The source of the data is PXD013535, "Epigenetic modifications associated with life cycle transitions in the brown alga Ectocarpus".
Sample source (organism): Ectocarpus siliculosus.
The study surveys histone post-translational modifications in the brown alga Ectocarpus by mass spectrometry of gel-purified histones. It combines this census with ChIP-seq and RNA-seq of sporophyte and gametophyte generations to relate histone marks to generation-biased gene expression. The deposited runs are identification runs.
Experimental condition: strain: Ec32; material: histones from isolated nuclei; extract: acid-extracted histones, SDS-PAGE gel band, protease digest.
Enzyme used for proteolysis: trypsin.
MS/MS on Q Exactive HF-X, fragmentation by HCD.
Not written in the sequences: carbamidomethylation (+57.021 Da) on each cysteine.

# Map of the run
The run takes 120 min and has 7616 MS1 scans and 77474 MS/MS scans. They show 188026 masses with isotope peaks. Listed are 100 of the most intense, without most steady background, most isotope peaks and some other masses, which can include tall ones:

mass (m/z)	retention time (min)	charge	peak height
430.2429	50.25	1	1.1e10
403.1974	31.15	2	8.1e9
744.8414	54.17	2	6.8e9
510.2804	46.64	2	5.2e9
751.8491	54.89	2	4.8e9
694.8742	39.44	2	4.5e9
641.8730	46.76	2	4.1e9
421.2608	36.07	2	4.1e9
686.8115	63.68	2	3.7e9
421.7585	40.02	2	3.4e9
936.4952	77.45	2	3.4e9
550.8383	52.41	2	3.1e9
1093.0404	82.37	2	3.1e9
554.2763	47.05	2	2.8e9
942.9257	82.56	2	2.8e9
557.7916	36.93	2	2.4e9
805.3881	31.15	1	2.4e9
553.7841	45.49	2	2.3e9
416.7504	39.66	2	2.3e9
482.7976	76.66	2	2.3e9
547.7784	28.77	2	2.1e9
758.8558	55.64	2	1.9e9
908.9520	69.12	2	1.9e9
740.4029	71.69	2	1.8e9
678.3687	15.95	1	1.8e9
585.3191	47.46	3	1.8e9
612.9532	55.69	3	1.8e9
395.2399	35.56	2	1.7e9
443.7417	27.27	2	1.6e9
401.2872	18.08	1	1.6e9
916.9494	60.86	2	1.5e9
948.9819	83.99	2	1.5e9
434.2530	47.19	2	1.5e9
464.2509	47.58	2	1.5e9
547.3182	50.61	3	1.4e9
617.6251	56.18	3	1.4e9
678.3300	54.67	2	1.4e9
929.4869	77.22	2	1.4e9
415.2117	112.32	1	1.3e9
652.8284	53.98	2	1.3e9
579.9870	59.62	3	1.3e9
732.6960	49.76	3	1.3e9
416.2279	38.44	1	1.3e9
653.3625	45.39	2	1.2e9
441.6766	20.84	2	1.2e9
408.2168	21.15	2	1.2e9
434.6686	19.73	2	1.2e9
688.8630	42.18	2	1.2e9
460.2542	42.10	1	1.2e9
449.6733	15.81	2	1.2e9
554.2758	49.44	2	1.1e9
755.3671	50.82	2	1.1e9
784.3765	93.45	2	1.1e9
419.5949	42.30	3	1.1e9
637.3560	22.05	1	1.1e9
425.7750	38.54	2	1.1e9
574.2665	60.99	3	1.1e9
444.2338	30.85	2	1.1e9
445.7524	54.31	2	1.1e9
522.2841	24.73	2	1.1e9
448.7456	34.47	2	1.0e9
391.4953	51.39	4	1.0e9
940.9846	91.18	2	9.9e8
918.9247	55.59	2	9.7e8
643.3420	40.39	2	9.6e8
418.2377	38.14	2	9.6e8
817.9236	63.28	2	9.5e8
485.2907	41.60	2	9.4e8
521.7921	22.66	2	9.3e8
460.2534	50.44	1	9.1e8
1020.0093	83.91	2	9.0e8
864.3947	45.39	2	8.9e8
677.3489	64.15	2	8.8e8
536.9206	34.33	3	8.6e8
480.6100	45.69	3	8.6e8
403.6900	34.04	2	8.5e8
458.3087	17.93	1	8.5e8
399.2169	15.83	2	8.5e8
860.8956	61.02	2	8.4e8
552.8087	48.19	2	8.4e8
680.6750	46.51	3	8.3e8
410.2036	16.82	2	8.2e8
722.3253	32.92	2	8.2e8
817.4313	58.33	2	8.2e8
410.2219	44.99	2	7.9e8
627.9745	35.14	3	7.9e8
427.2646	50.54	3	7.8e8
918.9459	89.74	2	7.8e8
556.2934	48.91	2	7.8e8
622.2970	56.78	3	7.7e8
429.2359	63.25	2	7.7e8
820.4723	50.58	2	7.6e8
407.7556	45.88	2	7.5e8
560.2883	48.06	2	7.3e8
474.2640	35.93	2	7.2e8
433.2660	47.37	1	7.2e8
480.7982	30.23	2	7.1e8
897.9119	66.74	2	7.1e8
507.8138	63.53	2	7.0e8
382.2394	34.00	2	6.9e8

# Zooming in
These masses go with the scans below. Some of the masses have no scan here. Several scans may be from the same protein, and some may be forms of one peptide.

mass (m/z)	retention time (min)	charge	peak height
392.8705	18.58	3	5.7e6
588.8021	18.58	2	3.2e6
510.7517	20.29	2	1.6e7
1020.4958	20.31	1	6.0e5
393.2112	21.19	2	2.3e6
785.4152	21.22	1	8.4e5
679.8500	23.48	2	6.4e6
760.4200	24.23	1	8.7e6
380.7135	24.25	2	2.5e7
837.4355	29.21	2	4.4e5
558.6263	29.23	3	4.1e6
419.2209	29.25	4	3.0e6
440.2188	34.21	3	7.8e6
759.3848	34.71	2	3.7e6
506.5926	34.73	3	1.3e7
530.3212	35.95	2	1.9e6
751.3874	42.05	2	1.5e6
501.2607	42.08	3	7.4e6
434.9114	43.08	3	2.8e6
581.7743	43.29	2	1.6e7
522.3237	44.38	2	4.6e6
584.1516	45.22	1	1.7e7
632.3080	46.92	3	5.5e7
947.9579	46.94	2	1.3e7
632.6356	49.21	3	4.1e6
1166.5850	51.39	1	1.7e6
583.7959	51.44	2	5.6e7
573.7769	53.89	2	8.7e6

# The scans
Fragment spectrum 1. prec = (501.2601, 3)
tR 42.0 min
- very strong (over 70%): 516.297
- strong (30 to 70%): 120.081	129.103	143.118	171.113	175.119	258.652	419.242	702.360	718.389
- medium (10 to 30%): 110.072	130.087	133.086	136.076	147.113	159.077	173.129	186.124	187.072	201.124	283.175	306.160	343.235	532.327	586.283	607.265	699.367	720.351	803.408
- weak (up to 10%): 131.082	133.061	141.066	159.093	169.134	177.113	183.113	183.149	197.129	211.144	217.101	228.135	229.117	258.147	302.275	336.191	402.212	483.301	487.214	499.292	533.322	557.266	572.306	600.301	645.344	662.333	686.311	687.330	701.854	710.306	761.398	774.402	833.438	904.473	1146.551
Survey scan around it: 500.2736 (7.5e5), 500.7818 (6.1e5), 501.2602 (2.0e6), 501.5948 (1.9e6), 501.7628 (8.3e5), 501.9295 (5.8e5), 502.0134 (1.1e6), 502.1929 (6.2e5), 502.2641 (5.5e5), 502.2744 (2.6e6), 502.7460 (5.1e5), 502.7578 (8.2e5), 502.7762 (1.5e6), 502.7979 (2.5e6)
Sequences that fit:
  VAGKDDITGEPLMR - confident
Source protein: Adenylate kinase (adenylate, D7FV44)
Annotated peaks:
131.082 → internal-TG-CO
141.066 → internal-TG-H2O
143.118 → a2
159.077 → internal-TG
171.113 → b2
175.119 → y1
183.149 → internal-PL-CO
186.124 → internal-GK
187.072 → internal-GE
201.124 → internal-DI-CO
211.144 → internal-PL
228.135 → b3
229.117 → internal-DI
258.652 → y4^2+
306.160 → y2
402.212 → y7^2+
419.242 → y3
516.297 → y4
586.283 → b6
645.344 → y5
699.367 → b7
701.854 → y13^2+
702.360 → y6
803.408 → y7
1146.551 → y10

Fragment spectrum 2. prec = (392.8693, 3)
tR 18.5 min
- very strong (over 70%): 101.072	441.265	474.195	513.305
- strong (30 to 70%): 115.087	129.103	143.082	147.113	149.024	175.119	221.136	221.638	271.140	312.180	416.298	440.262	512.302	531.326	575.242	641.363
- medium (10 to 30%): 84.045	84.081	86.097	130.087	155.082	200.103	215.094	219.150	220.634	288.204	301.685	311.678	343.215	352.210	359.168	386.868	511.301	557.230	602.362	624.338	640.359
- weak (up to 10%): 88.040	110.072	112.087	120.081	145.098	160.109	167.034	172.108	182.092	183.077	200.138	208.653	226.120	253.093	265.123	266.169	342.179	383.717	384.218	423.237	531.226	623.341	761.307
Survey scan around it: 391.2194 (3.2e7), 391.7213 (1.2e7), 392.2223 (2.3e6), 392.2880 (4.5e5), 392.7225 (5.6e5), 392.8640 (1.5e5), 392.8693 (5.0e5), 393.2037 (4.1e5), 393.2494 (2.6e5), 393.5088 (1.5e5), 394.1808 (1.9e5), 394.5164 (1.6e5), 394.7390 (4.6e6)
Sequences that fit:
  RSDDTADKLR - confident
Source protein: Adenylate kinase (adenylate, D7FV44)
Annotated peaks:
84.081 → immonium K-NH3
86.097 → immonium L/I
88.040 → immonium D
112.087 → immonium R-NH3
175.119 → y1
200.138 → y3-NH3^2+
208.653 → y3^2+
266.169 → y4^2+
288.204 → y2
301.685 → y5^2+
352.210 → y6^2+
359.168 → b3
386.868 → prec-H2O^3+
416.298 → y3
474.195 → b4
531.326 → y4
557.230 → b5-H2O
575.242 → b5
602.362 → y5
761.307 → b7

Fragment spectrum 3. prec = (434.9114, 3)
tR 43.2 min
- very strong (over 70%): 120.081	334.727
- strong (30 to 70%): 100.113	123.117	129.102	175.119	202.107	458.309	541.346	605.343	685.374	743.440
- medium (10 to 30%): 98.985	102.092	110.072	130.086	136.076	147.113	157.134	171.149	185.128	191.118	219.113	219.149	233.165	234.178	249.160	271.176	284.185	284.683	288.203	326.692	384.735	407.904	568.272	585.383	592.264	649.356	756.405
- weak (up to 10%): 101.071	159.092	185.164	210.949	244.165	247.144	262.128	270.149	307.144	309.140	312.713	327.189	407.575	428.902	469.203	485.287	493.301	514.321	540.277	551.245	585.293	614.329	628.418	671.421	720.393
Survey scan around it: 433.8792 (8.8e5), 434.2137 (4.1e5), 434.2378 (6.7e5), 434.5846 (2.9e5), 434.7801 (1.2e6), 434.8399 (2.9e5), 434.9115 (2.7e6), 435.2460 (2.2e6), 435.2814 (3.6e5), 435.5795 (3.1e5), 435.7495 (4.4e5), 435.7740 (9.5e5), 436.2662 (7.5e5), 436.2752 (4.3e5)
Sequences that fit:
  QDKNVIM[+15.9949]GIIR - fairly confident
Source protein: Adenylate kinase (adenylate, D7FV44)
Annotated peaks:
101.071 → a1
175.119 → y1
271.176 → y2-NH3
288.203 → y2
458.309 → y4
469.203 → b4-NH3
541.346 → y5-CH4SO
568.272 → b5-NH3
605.343 → y5

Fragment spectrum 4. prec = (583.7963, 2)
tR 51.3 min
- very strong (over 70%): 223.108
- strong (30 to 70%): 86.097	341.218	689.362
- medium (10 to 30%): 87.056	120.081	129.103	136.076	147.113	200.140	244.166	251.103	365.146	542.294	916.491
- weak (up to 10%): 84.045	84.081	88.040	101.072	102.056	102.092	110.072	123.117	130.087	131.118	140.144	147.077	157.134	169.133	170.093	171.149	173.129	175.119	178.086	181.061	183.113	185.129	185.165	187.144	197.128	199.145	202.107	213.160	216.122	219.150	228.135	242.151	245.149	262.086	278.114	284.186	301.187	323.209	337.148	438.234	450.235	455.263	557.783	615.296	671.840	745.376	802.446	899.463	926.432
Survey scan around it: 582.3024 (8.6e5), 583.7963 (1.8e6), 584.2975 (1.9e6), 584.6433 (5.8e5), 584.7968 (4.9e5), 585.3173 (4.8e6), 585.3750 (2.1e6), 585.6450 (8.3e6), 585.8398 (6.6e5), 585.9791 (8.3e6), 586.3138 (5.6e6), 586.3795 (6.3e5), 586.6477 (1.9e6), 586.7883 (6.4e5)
Sequences that fit:
  SYNIFSNPPK - confident
Source protein: Adenylate kinase (adenylate, D7FV44)
Annotated peaks:
84.081 → immonium K-NH3
86.097 → immonium L/I
87.056 → immonium N
120.081 → immonium F
129.103 → y1-H2O
130.087 → y1-NH3
136.076 → immonium Y
147.113 → y1
200.140 → internal-NI-CO
223.108 → a2
228.135 → internal-NI
244.166 → y2
251.103 → b2
278.114 → internal-YN
323.209 → y3-H2O
337.148 → a3
341.218 → y3
365.146 → b3
438.234 → y4-NH3
450.235 → y8-NH3^2+
455.263 → y4
542.294 → y5
689.362 → y6
802.446 → y7
899.463 → y8-NH3
916.491 → y8

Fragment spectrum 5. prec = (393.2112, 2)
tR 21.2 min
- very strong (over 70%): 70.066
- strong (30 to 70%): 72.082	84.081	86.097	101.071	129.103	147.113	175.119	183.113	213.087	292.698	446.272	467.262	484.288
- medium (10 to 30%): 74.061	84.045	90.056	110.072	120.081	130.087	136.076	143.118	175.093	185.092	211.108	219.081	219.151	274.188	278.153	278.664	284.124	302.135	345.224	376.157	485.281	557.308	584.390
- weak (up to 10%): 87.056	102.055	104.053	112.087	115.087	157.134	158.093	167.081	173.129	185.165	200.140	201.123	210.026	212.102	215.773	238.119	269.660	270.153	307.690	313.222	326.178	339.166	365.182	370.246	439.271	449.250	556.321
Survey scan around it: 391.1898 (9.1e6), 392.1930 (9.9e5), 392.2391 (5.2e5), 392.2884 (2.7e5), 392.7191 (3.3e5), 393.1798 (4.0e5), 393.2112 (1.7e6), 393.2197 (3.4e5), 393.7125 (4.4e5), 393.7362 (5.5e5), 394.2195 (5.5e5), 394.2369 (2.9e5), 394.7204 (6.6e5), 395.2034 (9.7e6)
Sequences that fit:
  KALGNPDA - confident
Source protein: Adenylate kinase (adenylate, D7FV44)
Annotated peaks:
70.066 → immonium P
84.081 → immonium K-NH3
86.097 → immonium L/I
87.056 → immonium N
90.056 → y1
183.113 → b2-NH3
200.140 → b2
284.124 → y3-H2O
302.135 → y3
313.222 → b3
370.246 → b4
467.262 → b5-NH3
484.288 → b5

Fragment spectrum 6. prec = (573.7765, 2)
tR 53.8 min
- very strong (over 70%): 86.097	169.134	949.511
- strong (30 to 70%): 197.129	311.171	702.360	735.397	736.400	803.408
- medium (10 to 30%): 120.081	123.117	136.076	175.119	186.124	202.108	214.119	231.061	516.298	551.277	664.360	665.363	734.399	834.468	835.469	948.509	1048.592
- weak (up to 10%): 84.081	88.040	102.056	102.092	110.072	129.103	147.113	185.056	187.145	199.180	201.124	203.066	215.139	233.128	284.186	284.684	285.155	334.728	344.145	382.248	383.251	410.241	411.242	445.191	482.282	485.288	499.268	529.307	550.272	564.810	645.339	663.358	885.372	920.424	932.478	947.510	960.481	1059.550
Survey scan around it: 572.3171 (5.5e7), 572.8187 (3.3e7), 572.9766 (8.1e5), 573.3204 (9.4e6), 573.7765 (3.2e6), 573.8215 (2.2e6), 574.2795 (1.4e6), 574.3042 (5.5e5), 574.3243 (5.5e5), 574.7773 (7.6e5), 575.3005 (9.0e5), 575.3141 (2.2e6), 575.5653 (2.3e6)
Against scan 1, the neutral mass is about 355.22 Da lighter. Recurring here: that scan's y1, y4, y5, y6 and y7. Shifted by that mass: that scan's b6 to 231.061 (b2 here), b7 to 344.145 (b3 here).
Sequences that fit:
  DDITGEPLMR - confident
Source protein: Adenylate kinase (adenylate, D7FV44)
Annotated peaks:
86.097 → immonium L/I
88.040 → a1
102.056 → immonium E
175.119 → y1
203.066 → a2
231.061 → b2
344.145 → b3
445.191 → b4
499.268 → y4-NH3
516.298 → y4
645.339 → y5
702.360 → y6
803.408 → y7
Apparently also in the isolation window: PVNVAINGFGR [z=2] - b2 197.129, b3 311.171, b4 410.241, y5 550.272, y6 663.358, y7 734.399, y9 947.510

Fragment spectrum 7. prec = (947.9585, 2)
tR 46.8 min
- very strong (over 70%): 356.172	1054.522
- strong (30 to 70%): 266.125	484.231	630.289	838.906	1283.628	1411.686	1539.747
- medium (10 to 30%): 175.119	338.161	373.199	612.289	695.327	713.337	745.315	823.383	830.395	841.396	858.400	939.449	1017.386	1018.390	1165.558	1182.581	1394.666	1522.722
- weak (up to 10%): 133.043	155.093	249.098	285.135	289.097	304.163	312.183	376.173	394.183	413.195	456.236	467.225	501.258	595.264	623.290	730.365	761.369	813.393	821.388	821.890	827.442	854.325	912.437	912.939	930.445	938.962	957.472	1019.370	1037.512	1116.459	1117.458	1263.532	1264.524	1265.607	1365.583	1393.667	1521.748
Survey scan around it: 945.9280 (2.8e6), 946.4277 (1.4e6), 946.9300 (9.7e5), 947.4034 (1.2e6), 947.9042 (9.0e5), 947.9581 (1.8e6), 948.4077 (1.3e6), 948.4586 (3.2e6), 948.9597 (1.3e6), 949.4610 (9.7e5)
Sequences that fit:
  AFHQQTQPVIDYYER - confident
Source protein: Adenylate kinase (adenylate, D7FV44)
Annotated peaks:
175.119 → y1
266.125 → internal-HQ
285.135 → internal-FH
304.163 → y2
338.161 → b3-H2O
356.172 → b3
394.183 → internal-HQQ
413.195 → internal-FHQ
456.236 → a4
467.225 → y3
484.231 → b4
595.264 → b5-NH3
612.289 → b5
630.289 → y4
695.327 → b6-H2O
713.337 → b6
745.315 → y5
761.369 → y12-H2O^2+
823.383 → b7-H2O
830.395 → y13-NH3^2+
838.906 → y13^2+
841.396 → b7
858.400 → y6
912.437 → y14^2+
912.939 → y14^2+ M+1
938.962 → prec-H2O^2+
939.449 → prec-NH3^2+
957.472 → y7
1037.512 → b9
1054.522 → y8
1165.558 → y9-NH3
1182.581 → y9
1283.628 → y10
1393.667 → y11-H2O
1394.666 → y11-NH3
1411.686 → y11
1521.748 → y12-H2O
1522.722 → y12-NH3
1539.747 → y12

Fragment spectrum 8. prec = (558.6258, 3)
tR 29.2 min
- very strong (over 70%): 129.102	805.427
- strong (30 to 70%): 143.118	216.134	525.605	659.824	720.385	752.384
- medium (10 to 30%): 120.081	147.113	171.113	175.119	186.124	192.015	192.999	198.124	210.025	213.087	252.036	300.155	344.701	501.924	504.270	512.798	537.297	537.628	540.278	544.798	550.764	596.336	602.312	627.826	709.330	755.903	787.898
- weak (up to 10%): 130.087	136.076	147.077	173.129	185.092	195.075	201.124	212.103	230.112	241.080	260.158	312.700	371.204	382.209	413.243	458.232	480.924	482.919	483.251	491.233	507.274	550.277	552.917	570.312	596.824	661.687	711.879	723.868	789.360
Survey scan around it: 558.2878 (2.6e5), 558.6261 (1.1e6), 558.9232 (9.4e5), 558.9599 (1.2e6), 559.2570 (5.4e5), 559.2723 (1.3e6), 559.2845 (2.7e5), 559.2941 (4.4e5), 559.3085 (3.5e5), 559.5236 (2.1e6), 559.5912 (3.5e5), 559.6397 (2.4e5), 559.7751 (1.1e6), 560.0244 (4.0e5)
Relative to scan 1, the neutral mass is about 172.10 Da heavier. The peaks in common include that scan's b2 and y1. Shifted by that mass, divided by the ion's charge: scan 1's y4^2+ to 344.701 (y5^2+ here), y13^2+ to 787.898 (y14^2+ here).
Sequences that fit:
  VAGKDDITGEPLM[+15.9949]RR - confident
Source protein: Adenylate kinase (adenylate, D7FV44)
Annotated peaks:
143.118 → a2
171.113 → b2
175.119 → y1
312.700 → y5-CH4SO^2+
344.701 → y5^2+
482.919 → y12^3+
483.251 → y12^3+ M+1
501.924 → y13^3+
512.798 → y9-CH4SO^2+
525.605 → y14^3+
537.297 → prec-CH4SO^3+
537.628 → prec-CH4SO^3+ M+1
544.798 → y9^2+
570.312 → y10-CH4SO^2+
602.312 → y10^2+
627.826 → y11-CH4SO^2+
659.824 → y11^2+
720.385 → y13-CH4SO^2+
723.868 → y12^2+
752.384 → y13^2+
755.903 → y14-CH4SO^2+
787.898 → y14^2+

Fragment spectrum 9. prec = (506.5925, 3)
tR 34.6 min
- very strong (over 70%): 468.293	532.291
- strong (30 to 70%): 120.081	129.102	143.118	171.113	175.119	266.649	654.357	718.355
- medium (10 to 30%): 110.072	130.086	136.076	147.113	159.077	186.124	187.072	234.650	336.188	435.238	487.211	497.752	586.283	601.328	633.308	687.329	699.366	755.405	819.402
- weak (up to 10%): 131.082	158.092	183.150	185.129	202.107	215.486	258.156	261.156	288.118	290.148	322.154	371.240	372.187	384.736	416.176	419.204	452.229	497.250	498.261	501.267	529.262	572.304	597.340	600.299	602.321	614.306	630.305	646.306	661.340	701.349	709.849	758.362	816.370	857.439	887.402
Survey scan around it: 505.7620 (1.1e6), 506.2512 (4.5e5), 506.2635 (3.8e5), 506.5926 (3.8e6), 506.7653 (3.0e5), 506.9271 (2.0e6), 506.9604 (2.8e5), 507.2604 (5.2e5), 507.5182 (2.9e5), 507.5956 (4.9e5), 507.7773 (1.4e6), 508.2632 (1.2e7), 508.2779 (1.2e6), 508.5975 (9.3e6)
Relative to scan 1, this peptide measures about 16.00 Da heavier. Recurring here: scan 1's b2, b6, b7 and y1. Moved by the same mass, divided by the ion's charge: that scan's y2 to 322.154, y3 to 435.238, y4 to 532.291, y4^2+ to 266.649, y5 to 661.340.
Sequences that fit:
  VAGKDDITGEPLM[+15.9949]R - confident
Source protein: Adenylate kinase (adenylate, D7FV44)
Annotated peaks:
143.118 → a2
158.092 → y1-NH3
171.113 → b2
175.119 → y1
234.650 → y4-CH4SO^2+
258.156 → y2-CH4SO
266.649 → y4^2+
288.118 → internal-TGE
322.154 → y2
371.240 → y3-CH4SO
372.187 → internal-AGKD
416.176 → internal-GKDD
435.238 → y3
468.293 → y4-CH4SO
532.291 → y4
586.283 → b6
597.340 → y5-CH4SO
654.357 → y6-CH4SO
661.340 → y5
699.366 → b7
709.849 → y13^2+
718.355 → y6
755.405 → y7-CH4SO
819.402 → y7
857.439 → b9

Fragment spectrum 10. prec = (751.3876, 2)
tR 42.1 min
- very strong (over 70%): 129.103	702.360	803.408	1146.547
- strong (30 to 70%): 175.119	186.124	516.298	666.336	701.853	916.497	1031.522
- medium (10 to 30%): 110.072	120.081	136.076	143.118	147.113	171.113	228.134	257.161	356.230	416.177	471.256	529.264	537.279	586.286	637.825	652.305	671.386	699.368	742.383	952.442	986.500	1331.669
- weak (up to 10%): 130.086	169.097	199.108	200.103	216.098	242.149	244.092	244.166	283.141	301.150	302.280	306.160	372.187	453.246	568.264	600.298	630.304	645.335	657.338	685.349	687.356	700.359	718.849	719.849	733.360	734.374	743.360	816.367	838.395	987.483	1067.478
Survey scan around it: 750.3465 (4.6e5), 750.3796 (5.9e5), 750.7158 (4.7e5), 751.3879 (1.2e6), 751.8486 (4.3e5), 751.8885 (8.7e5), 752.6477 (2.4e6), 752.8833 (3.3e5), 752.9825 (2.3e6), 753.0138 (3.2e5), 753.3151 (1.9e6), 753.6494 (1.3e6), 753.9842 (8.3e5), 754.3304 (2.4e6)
The same neutral mass as scan 1, in a different charge state and at about the same time. The peaks in common include that scan's y1, y2, y4, y5, y6, y7, y10 and y13^2+.
Sequences that fit:
  VAGKDDITGEPLMR - confident
Source protein: Adenylate kinase (adenylate, D7FV44)
Annotated peaks:
143.118 → a2
171.113 → b2
175.119 → y1
186.124 → internal-GK
228.134 → b3
257.161 → internal-AGK
301.150 → internal-GKD
306.160 → y2
356.230 → b4
372.187 → internal-AGKD
416.177 → internal-GKDD
453.246 → b5-H2O
471.256 → b5
516.298 → y4
586.286 → b6
637.825 → y11^2+
645.335 → y5
657.338 → y12-H2O^2+
666.336 → y12^2+
699.368 → b7
701.853 → y13^2+
702.360 → y6
742.383 → prec-H2O^2+
803.408 → y7
916.497 → y8
1031.522 → y9
1146.547 → y10
1331.669 → y12

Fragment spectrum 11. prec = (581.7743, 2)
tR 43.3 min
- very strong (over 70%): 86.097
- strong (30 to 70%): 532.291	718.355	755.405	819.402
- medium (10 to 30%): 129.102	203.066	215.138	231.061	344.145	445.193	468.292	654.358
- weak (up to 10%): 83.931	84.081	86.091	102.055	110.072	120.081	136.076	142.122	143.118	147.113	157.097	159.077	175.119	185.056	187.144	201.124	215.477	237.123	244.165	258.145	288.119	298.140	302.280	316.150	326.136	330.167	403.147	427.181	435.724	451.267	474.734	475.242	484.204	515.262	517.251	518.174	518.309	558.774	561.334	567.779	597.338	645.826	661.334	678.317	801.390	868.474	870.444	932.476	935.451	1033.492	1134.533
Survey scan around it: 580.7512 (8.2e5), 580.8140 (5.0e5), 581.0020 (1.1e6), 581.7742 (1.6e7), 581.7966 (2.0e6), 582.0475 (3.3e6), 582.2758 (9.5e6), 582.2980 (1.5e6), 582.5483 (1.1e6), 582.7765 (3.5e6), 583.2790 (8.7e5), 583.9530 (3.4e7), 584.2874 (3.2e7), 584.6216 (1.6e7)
Compared with scan 6, the neutral mass is about 16.00 Da heavier. The peaks in common include scan 6's b2, b3, b4 and y1. Moved by the same mass: that scan's y4 to 532.291, y5 to 661.334, y6 to 718.355, y7 to 819.402.
Sequences that fit:
  DDITGEPLM[+15.9949]R - confident
Source protein: Adenylate kinase (adenylate, D7FV44)
Annotated peaks:
86.097 → immonium L/I
102.055 → immonium E
159.077 → internal-TG
175.119 → y1
187.144 → internal-IT-CO
203.066 → a2
215.138 → internal-IT
231.061 → b2
288.119 → internal-TGE
316.150 → a3
326.136 → b3-H2O
330.167 → internal-DIT
344.145 → b3
427.181 → b4-H2O
445.193 → b4
468.292 → y4-CH4SO
484.204 → b5-H2O
515.262 → y4-NH3
532.291 → y4
597.338 → y5-CH4SO
654.358 → y6-CH4SO
661.334 → y5
718.355 → y6
755.405 → y7-CH4SO
801.390 → y7-H2O
819.402 → y7
Apparently also in the isolation window: KYSQGNVSAVGVTYDGHTALTR [z=4] - y5 561.334, b6 678.317, y8 870.444, b9 935.451

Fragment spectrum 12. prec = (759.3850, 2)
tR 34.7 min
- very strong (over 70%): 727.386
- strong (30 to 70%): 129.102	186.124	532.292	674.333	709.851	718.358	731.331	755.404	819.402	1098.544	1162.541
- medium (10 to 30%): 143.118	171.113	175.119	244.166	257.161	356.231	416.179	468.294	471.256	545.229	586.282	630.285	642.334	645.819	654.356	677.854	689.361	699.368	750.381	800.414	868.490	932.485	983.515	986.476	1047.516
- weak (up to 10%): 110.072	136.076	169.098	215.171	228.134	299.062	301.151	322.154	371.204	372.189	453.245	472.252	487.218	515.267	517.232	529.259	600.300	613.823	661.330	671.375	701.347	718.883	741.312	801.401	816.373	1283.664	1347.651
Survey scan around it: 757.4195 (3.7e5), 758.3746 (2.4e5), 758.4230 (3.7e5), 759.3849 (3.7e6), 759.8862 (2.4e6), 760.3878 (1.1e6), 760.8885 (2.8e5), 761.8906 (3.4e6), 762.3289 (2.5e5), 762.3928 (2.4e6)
The same neutral mass as scan 9, at another charge and at about the same time. Recurring here: scan 9's b7, y1, y2, y4, y5, y6, y7 and y13^2+.
Sequences that fit:
  VAGKDDITGEPLM[+15.9949]R - confident
Source protein: Adenylate kinase (adenylate, D7FV44)
Annotated peaks:
143.118 → a2
171.113 → b2
175.119 → y1
186.124 → internal-GK
228.134 → b3
257.161 → internal-AGK
301.151 → internal-GKD
322.154 → y2
356.231 → b4
372.189 → internal-AGKD
416.179 → internal-GKDD
453.245 → b5-H2O
468.294 → y4-CH4SO
471.256 → b5
515.267 → y4-NH3
532.292 → y4
586.282 → b6
613.823 → y11-CH4SO^2+
642.334 → y12-CH4SO^2+
645.819 → y11^2+
654.356 → y6-CH4SO
661.330 → y5
671.375 → a7
674.333 → y12^2+
677.854 → y13-CH4SO^2+
699.368 → b7
709.851 → y13^2+
718.358 → y6
727.386 → prec-CH4SO^2+
750.381 → prec-H2O^2+
755.404 → y7-CH4SO
800.414 → b8
819.402 → y7
868.490 → y8-CH4SO
932.485 → y8
983.515 → y9-CH4SO
986.476 → b10
1047.516 → y9
1098.544 → y10-CH4SO
1162.541 → y10
1283.664 → y12-CH4SO
1347.651 → y12

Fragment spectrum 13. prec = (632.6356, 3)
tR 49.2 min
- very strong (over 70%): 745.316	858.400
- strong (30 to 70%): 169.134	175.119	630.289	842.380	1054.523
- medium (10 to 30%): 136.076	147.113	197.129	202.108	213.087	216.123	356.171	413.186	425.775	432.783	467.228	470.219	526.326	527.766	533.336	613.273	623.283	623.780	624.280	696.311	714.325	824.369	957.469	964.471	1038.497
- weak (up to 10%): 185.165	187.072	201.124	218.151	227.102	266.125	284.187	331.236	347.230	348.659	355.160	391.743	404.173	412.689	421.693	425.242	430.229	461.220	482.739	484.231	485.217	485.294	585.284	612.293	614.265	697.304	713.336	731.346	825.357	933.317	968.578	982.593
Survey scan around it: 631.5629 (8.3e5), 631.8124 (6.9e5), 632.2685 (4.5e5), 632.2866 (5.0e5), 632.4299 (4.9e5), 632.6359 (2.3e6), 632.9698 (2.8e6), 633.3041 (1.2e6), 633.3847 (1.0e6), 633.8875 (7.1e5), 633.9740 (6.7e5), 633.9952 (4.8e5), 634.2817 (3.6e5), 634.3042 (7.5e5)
Relative to scan 7, this peptide measures about 0.98 Da heavier. Shared peaks include scan 7's b4, y1, y3, y4, y5, y6, y7 and y8. Moved by the same mass: that scan's b5 to 613.273, b6 to 714.325, b7 to 842.380, b9 to 1038.497.
Sequences that fit:
  AFHQQ[+0.9840]TQPVIDYYER - tentative
  AFHQ[+0.9840]QTQPVIDYYER - tentative
These differ only in where the modification sits.
Source protein: Adenylate kinase (adenylate, D7FV44)
Annotated peaks, assuming the first:
136.076 → immonium Y
169.134 → internal-PV-CO
175.119 → y1
197.129 → internal-PV
266.125 → internal-HQ
348.659 → b6-H2O^2+
356.171 → b3
412.689 → b7-H2O^2+
421.693 → b7^2+
425.242 → internal-PVID
461.220 → b8-H2O^2+
467.228 → y3
470.219 → b8^2+
484.231 → b4
527.766 → y8^2+
613.273 → b5
630.289 → y4
696.311 → b6-H2O
714.325 → b6
745.316 → y5
824.369 → b7-H2O
825.357 → b7-NH3
842.380 → b7
858.400 → y6
957.469 → y7
1038.497 → b9
1054.523 → y8

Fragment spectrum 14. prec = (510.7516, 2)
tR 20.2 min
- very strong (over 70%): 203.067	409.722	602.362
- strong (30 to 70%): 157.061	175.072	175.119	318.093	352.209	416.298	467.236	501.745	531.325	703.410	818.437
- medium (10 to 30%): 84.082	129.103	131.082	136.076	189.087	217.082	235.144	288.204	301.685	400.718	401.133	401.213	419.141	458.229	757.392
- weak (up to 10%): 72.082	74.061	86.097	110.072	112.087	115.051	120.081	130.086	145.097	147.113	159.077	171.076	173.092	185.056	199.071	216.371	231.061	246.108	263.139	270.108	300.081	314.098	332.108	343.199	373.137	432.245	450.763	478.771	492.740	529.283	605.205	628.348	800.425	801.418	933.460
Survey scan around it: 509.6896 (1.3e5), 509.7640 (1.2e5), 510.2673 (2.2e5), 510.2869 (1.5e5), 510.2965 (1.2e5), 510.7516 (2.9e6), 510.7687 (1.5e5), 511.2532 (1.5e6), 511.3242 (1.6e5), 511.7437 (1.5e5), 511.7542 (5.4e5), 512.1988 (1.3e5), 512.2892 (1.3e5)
Relative to scan 2, this peptide measures about 156.10 Da lighter. Recurring here: that scan's y1, y2, y3, y4, y5, y5^2+ and y6^2+. Shifted by that mass: that scan's b3 to 203.067 (b2 here), b4 to 318.093 (b3 here), b5 to 419.141 (b4 here), b7 to 605.205 (b6 here).
Sequences that fit:
  SDDTADKLR - confident
Source protein: Adenylate kinase (adenylate, D7FV44)
Annotated peaks:
74.061 → immonium T
84.082 → immonium K-NH3
86.097 → immonium L/I
112.087 → immonium R-NH3
145.097 → internal-TA-CO
173.092 → internal-TA
175.072 → a2
175.119 → y1
185.056 → b2-H2O
189.087 → internal-DT-CO
199.071 → internal-DT-H2O
203.067 → b2
217.082 → internal-DT
231.061 → internal-DD
288.204 → y2
300.081 → b3-H2O
301.685 → y5^2+
314.098 → internal-DDT-H2O
318.093 → b3
332.108 → internal-DDT
343.199 → y6-H2O^2+
352.209 → y6^2+
400.718 → y7-H2O^2+
401.133 → b4-H2O
401.213 → y7-NH3^2+
409.722 → y7^2+
416.298 → y3
419.141 → b4
458.229 → y8-H2O^2+
467.236 → y8^2+
501.745 → prec-H2O^2+
531.325 → y4
602.362 → y5
605.205 → b6
703.410 → y6
800.425 → y7-H2O
801.418 → y7-NH3
818.437 → y7
933.460 → y8

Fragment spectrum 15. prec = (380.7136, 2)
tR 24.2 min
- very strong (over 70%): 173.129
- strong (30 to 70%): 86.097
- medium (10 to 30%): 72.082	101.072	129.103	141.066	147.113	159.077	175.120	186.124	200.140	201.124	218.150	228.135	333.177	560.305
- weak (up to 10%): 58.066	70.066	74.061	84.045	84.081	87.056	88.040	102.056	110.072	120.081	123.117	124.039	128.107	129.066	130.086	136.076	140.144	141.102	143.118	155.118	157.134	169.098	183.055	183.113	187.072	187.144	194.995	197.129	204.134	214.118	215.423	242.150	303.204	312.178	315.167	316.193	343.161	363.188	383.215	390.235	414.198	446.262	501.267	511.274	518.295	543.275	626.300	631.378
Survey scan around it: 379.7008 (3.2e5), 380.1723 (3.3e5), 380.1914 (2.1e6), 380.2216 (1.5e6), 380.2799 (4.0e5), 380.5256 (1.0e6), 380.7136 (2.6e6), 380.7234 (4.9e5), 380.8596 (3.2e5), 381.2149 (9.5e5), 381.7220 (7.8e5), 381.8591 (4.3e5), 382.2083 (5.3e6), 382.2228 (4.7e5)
Sequences that fit:
  TVNIDAK - confident
Source protein: Adenylate kinase (adenylate, D7FV44)
Annotated peaks:
72.082 → immonium V
74.061 → a1
84.081 → immonium K-NH3
86.097 → immonium L/I
87.056 → immonium N
88.040 → immonium D
129.103 → y1-H2O
130.086 → y1-NH3
147.113 → y1
159.077 → internal-DA-CO
173.129 → a2
183.113 → b2-H2O
186.124 → internal-VN-CO
187.072 → internal-DA
200.140 → y2-H2O
201.124 → b2
214.118 → internal-VN
218.150 → y2
228.135 → internal-NI
315.167 → b3
333.177 → y3
343.161 → internal-NID
414.198 → internal-NIDA
446.262 → y4
543.275 → b5
560.305 → y5

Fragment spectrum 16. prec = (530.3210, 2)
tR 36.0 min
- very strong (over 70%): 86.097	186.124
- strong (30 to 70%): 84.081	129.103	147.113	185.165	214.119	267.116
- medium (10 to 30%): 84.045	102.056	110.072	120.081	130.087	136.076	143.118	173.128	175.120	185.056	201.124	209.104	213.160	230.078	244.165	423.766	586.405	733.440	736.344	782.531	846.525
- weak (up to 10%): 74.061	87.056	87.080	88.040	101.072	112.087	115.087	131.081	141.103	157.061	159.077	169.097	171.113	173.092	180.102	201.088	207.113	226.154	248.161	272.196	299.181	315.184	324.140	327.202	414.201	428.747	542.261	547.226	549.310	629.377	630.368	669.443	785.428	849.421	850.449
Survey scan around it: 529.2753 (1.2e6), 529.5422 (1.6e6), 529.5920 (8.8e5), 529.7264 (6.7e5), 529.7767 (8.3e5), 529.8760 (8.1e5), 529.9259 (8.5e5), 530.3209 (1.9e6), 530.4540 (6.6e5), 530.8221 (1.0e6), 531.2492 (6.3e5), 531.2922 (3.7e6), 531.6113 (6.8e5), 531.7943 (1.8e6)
Sequences that fit:
  NVIM[+15.9949]GIIRK - confident
Source protein: Adenylate kinase (adenylate, D7FV44)
Annotated peaks:
84.081 → immonium K-NH3
86.097 → immonium L/I
87.056 → a1
112.087 → immonium R-NH3
129.103 → y1-H2O
130.087 → y1-NH3
147.113 → y1
186.124 → a2
214.119 → b2
327.202 → b3
423.766 → y7^2+
586.405 → y5
669.443 → y6-CH4SO
733.440 → y6
782.531 → y7-CH4SO
846.525 → y7

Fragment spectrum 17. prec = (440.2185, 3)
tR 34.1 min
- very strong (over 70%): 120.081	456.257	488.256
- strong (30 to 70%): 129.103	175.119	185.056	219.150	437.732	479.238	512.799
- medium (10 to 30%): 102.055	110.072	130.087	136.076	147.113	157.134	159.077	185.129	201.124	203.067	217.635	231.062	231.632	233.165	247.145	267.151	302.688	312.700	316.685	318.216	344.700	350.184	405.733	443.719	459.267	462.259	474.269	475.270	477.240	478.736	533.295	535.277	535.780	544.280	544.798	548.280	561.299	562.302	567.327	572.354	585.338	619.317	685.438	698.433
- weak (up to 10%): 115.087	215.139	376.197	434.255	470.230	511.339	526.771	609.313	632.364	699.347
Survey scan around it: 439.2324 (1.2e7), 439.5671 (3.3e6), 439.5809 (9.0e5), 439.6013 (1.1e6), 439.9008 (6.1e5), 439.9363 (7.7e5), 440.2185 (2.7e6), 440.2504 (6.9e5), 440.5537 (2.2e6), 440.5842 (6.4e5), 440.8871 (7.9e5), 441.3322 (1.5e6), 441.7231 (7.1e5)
Compared with scan 8, this peptide measures about 355.22 Da lighter. Shared peaks include scan 8's y1, y5^2+ and y9^2+.
Sequences that fit:
  DDITGEPLM[+15.9949]RR - leaning
Source protein: Adenylate kinase (adenylate, D7FV44), if the peptide is right
Annotated peaks:
102.055 → immonium E
175.119 → y1
203.067 → a2
231.062 → b2
312.700 → y5-CH4SO^2+
344.700 → y5^2+
405.733 → y7-CH4SO^2+
437.732 → y7^2+
456.257 → y8-CH4SO^2+
488.256 → y8^2+
512.799 → y9-CH4SO^2+
544.798 → y9^2+
Apparently also in the isolation window: ARPHAVIINIGR [z=3] - y4 459.267, b4 462.259, b5 533.295, y5 572.354, b6 632.364, y6 685.438

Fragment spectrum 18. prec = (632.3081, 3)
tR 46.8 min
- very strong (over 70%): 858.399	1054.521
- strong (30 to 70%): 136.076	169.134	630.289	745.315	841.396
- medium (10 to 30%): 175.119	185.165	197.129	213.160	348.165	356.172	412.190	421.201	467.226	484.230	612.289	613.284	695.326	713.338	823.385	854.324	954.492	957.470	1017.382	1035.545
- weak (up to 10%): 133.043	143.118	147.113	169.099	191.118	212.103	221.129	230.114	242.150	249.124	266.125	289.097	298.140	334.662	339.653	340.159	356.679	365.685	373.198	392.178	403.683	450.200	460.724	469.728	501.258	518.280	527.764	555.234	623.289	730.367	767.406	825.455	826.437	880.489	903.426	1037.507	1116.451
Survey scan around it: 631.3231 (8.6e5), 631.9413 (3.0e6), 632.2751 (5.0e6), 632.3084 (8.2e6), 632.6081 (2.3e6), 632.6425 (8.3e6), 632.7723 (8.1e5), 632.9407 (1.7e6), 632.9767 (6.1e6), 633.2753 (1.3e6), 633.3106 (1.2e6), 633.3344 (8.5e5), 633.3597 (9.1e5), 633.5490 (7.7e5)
Same neutral mass as scan 7, in a different charge state and at about the same time. Shared peaks include scan 7's b7, y1, y3, y4, y5, y6, y7 and y8.
Sequences that fit:
  AFHQQTQPVIDYYER - confident
Source protein: Adenylate kinase (adenylate, D7FV44)
Annotated peaks:
136.076 → immonium Y
169.134 → internal-PV-CO
175.119 → y1
185.165 → internal-VI-CO
191.118 → a2
197.129 → internal-PV
212.103 → internal-QT-H2O
213.160 → internal-VI
230.114 → internal-QT
266.125 → internal-HQ
348.165 → b6-H2O^2+
356.172 → b3
421.201 → b7^2+
450.200 → y3-NH3
460.724 → b8-H2O^2+
467.226 → y3
469.728 → b8^2+
484.230 → b4
527.764 → y8^2+
612.289 → b5
630.289 → y4
695.326 → b6-H2O
713.338 → b6
745.315 → y5
823.385 → b7-H2O
841.396 → b7
858.399 → y6
903.426 → y14-H2O^2+
957.470 → y7
1054.521 → y8

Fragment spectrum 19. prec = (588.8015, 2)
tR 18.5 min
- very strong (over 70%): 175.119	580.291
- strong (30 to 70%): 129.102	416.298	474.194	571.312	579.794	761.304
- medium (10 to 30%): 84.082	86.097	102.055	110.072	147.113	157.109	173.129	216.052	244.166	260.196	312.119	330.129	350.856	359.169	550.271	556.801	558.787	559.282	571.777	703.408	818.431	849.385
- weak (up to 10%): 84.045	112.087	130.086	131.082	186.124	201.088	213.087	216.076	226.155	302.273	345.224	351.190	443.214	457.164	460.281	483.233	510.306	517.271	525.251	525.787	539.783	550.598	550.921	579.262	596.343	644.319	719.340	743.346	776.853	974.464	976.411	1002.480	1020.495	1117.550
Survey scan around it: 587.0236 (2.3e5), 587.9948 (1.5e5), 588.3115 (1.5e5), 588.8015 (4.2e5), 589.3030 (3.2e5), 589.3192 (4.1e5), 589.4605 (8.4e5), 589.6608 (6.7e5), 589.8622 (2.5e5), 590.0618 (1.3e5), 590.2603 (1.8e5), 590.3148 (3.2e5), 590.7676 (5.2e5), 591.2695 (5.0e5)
The same neutral mass as scan 2, in a different charge state and at about the same time. The peaks in common include scan 2's b3, b4, b7, y1 and y3.
Sequences that fit:
  RSDDTADKLR - confident
Source protein: Adenylate kinase (adenylate, D7FV44)
Annotated peaks:
84.082 → immonium K-NH3
86.097 → immonium L/I
112.087 → immonium R-NH3
157.109 → y1-H2O
175.119 → y1
359.169 → b3
416.298 → y3
457.164 → b4-NH3
474.194 → b4
579.794 → prec-H2O^2+
580.291 → prec-NH3^2+
703.408 → y6
761.304 → b7
818.431 → y7
1002.480 → b9
1020.495 → y9

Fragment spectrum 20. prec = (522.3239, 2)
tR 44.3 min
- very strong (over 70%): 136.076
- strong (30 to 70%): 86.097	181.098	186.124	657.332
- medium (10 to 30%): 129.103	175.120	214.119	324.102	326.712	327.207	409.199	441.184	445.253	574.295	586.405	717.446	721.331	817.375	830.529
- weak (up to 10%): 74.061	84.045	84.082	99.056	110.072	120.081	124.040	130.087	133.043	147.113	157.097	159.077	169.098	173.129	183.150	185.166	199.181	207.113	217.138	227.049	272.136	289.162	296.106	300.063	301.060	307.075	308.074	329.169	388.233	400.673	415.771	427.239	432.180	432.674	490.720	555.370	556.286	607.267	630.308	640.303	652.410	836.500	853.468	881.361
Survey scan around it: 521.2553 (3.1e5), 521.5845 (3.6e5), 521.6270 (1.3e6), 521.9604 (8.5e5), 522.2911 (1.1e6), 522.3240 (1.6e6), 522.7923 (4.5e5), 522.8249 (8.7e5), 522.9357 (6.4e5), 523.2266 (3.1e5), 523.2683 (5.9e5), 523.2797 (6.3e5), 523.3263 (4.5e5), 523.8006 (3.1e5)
Against scan 16, this peptide measures about 15.99 Da lighter. Recurring here: scan 16's b2, b3, y1 and y5. Moved by the same mass, divided by the ion's charge: that scan's y6 to 717.446, y7 to 830.529, y7^2+ to 415.771.
Sequences that fit:
  NVIMGIIRK - fairly confident
Source protein: Adenylate kinase (adenylate, D7FV44)
Annotated peaks:
84.082 → immonium K-NH3
86.097 → immonium L/I
129.103 → y1-H2O
130.087 → y1-NH3
147.113 → y1
186.124 → a2
214.119 → b2
327.207 → b3
415.771 → y7^2+
586.405 → y5
717.446 → y6
830.529 → y7

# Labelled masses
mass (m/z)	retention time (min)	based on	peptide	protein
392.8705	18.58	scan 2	RSDDTADKLR	adenylate
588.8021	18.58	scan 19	RSDDTADKLR	adenylate
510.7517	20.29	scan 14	SDDTADKLR	adenylate
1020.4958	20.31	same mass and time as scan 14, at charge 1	SDDTADKLR	adenylate
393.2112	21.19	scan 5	KALGNPDA	adenylate
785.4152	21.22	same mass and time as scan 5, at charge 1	KALGNPDA	adenylate
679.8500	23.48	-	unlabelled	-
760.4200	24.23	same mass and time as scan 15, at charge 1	TVNIDAK	adenylate
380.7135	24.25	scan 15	TVNIDAK	adenylate
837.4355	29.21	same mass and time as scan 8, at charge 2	VAGKDDITGEPLM[+15.9949]RR	adenylate
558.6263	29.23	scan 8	VAGKDDITGEPLM[+15.9949]RR	adenylate
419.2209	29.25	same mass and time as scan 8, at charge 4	VAGKDDITGEPLM[+15.9949]RR	adenylate
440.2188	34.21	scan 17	DDITGEPLM[+15.9949]RR (uncertain)	adenylate, if the peptide is right
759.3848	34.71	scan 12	VAGKDDITGEPLM[+15.9949]R	adenylate
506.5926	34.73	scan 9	VAGKDDITGEPLM[+15.9949]R	adenylate
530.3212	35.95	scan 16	NVIM[+15.9949]GIIRK	adenylate
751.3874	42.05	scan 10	VAGKDDITGEPLMR	adenylate
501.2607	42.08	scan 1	VAGKDDITGEPLMR	adenylate
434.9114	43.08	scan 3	QDKNVIM[+15.9949]GIIR	adenylate
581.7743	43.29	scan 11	DDITGEPLM[+15.9949]R	adenylate
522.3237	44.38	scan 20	NVIMGIIRK	adenylate
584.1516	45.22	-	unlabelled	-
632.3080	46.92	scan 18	AFHQQTQPVIDYYER	adenylate
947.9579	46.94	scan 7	AFHQQTQPVIDYYER	adenylate
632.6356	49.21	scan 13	AFHQQ[+0.9840]TQPVIDYYER (site uncertain)	adenylate
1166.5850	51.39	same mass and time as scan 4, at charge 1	SYNIFSNPPK	adenylate
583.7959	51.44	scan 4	SYNIFSNPPK	adenylate
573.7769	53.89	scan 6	DDITGEPLMR	adenylate

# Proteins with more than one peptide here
- Scans 1, 2, 3, 4, 5, 6, 7, 8, 9, 10, 11, 12, 13, 14, 15, 16, 18, 19 and 20: 11 peptides of Adenylate kinase (adenylate, D7FV44). These scans cover residues 158-191, 196-210 and 214-239 of its 239 residues. Scan 17 may belong here too.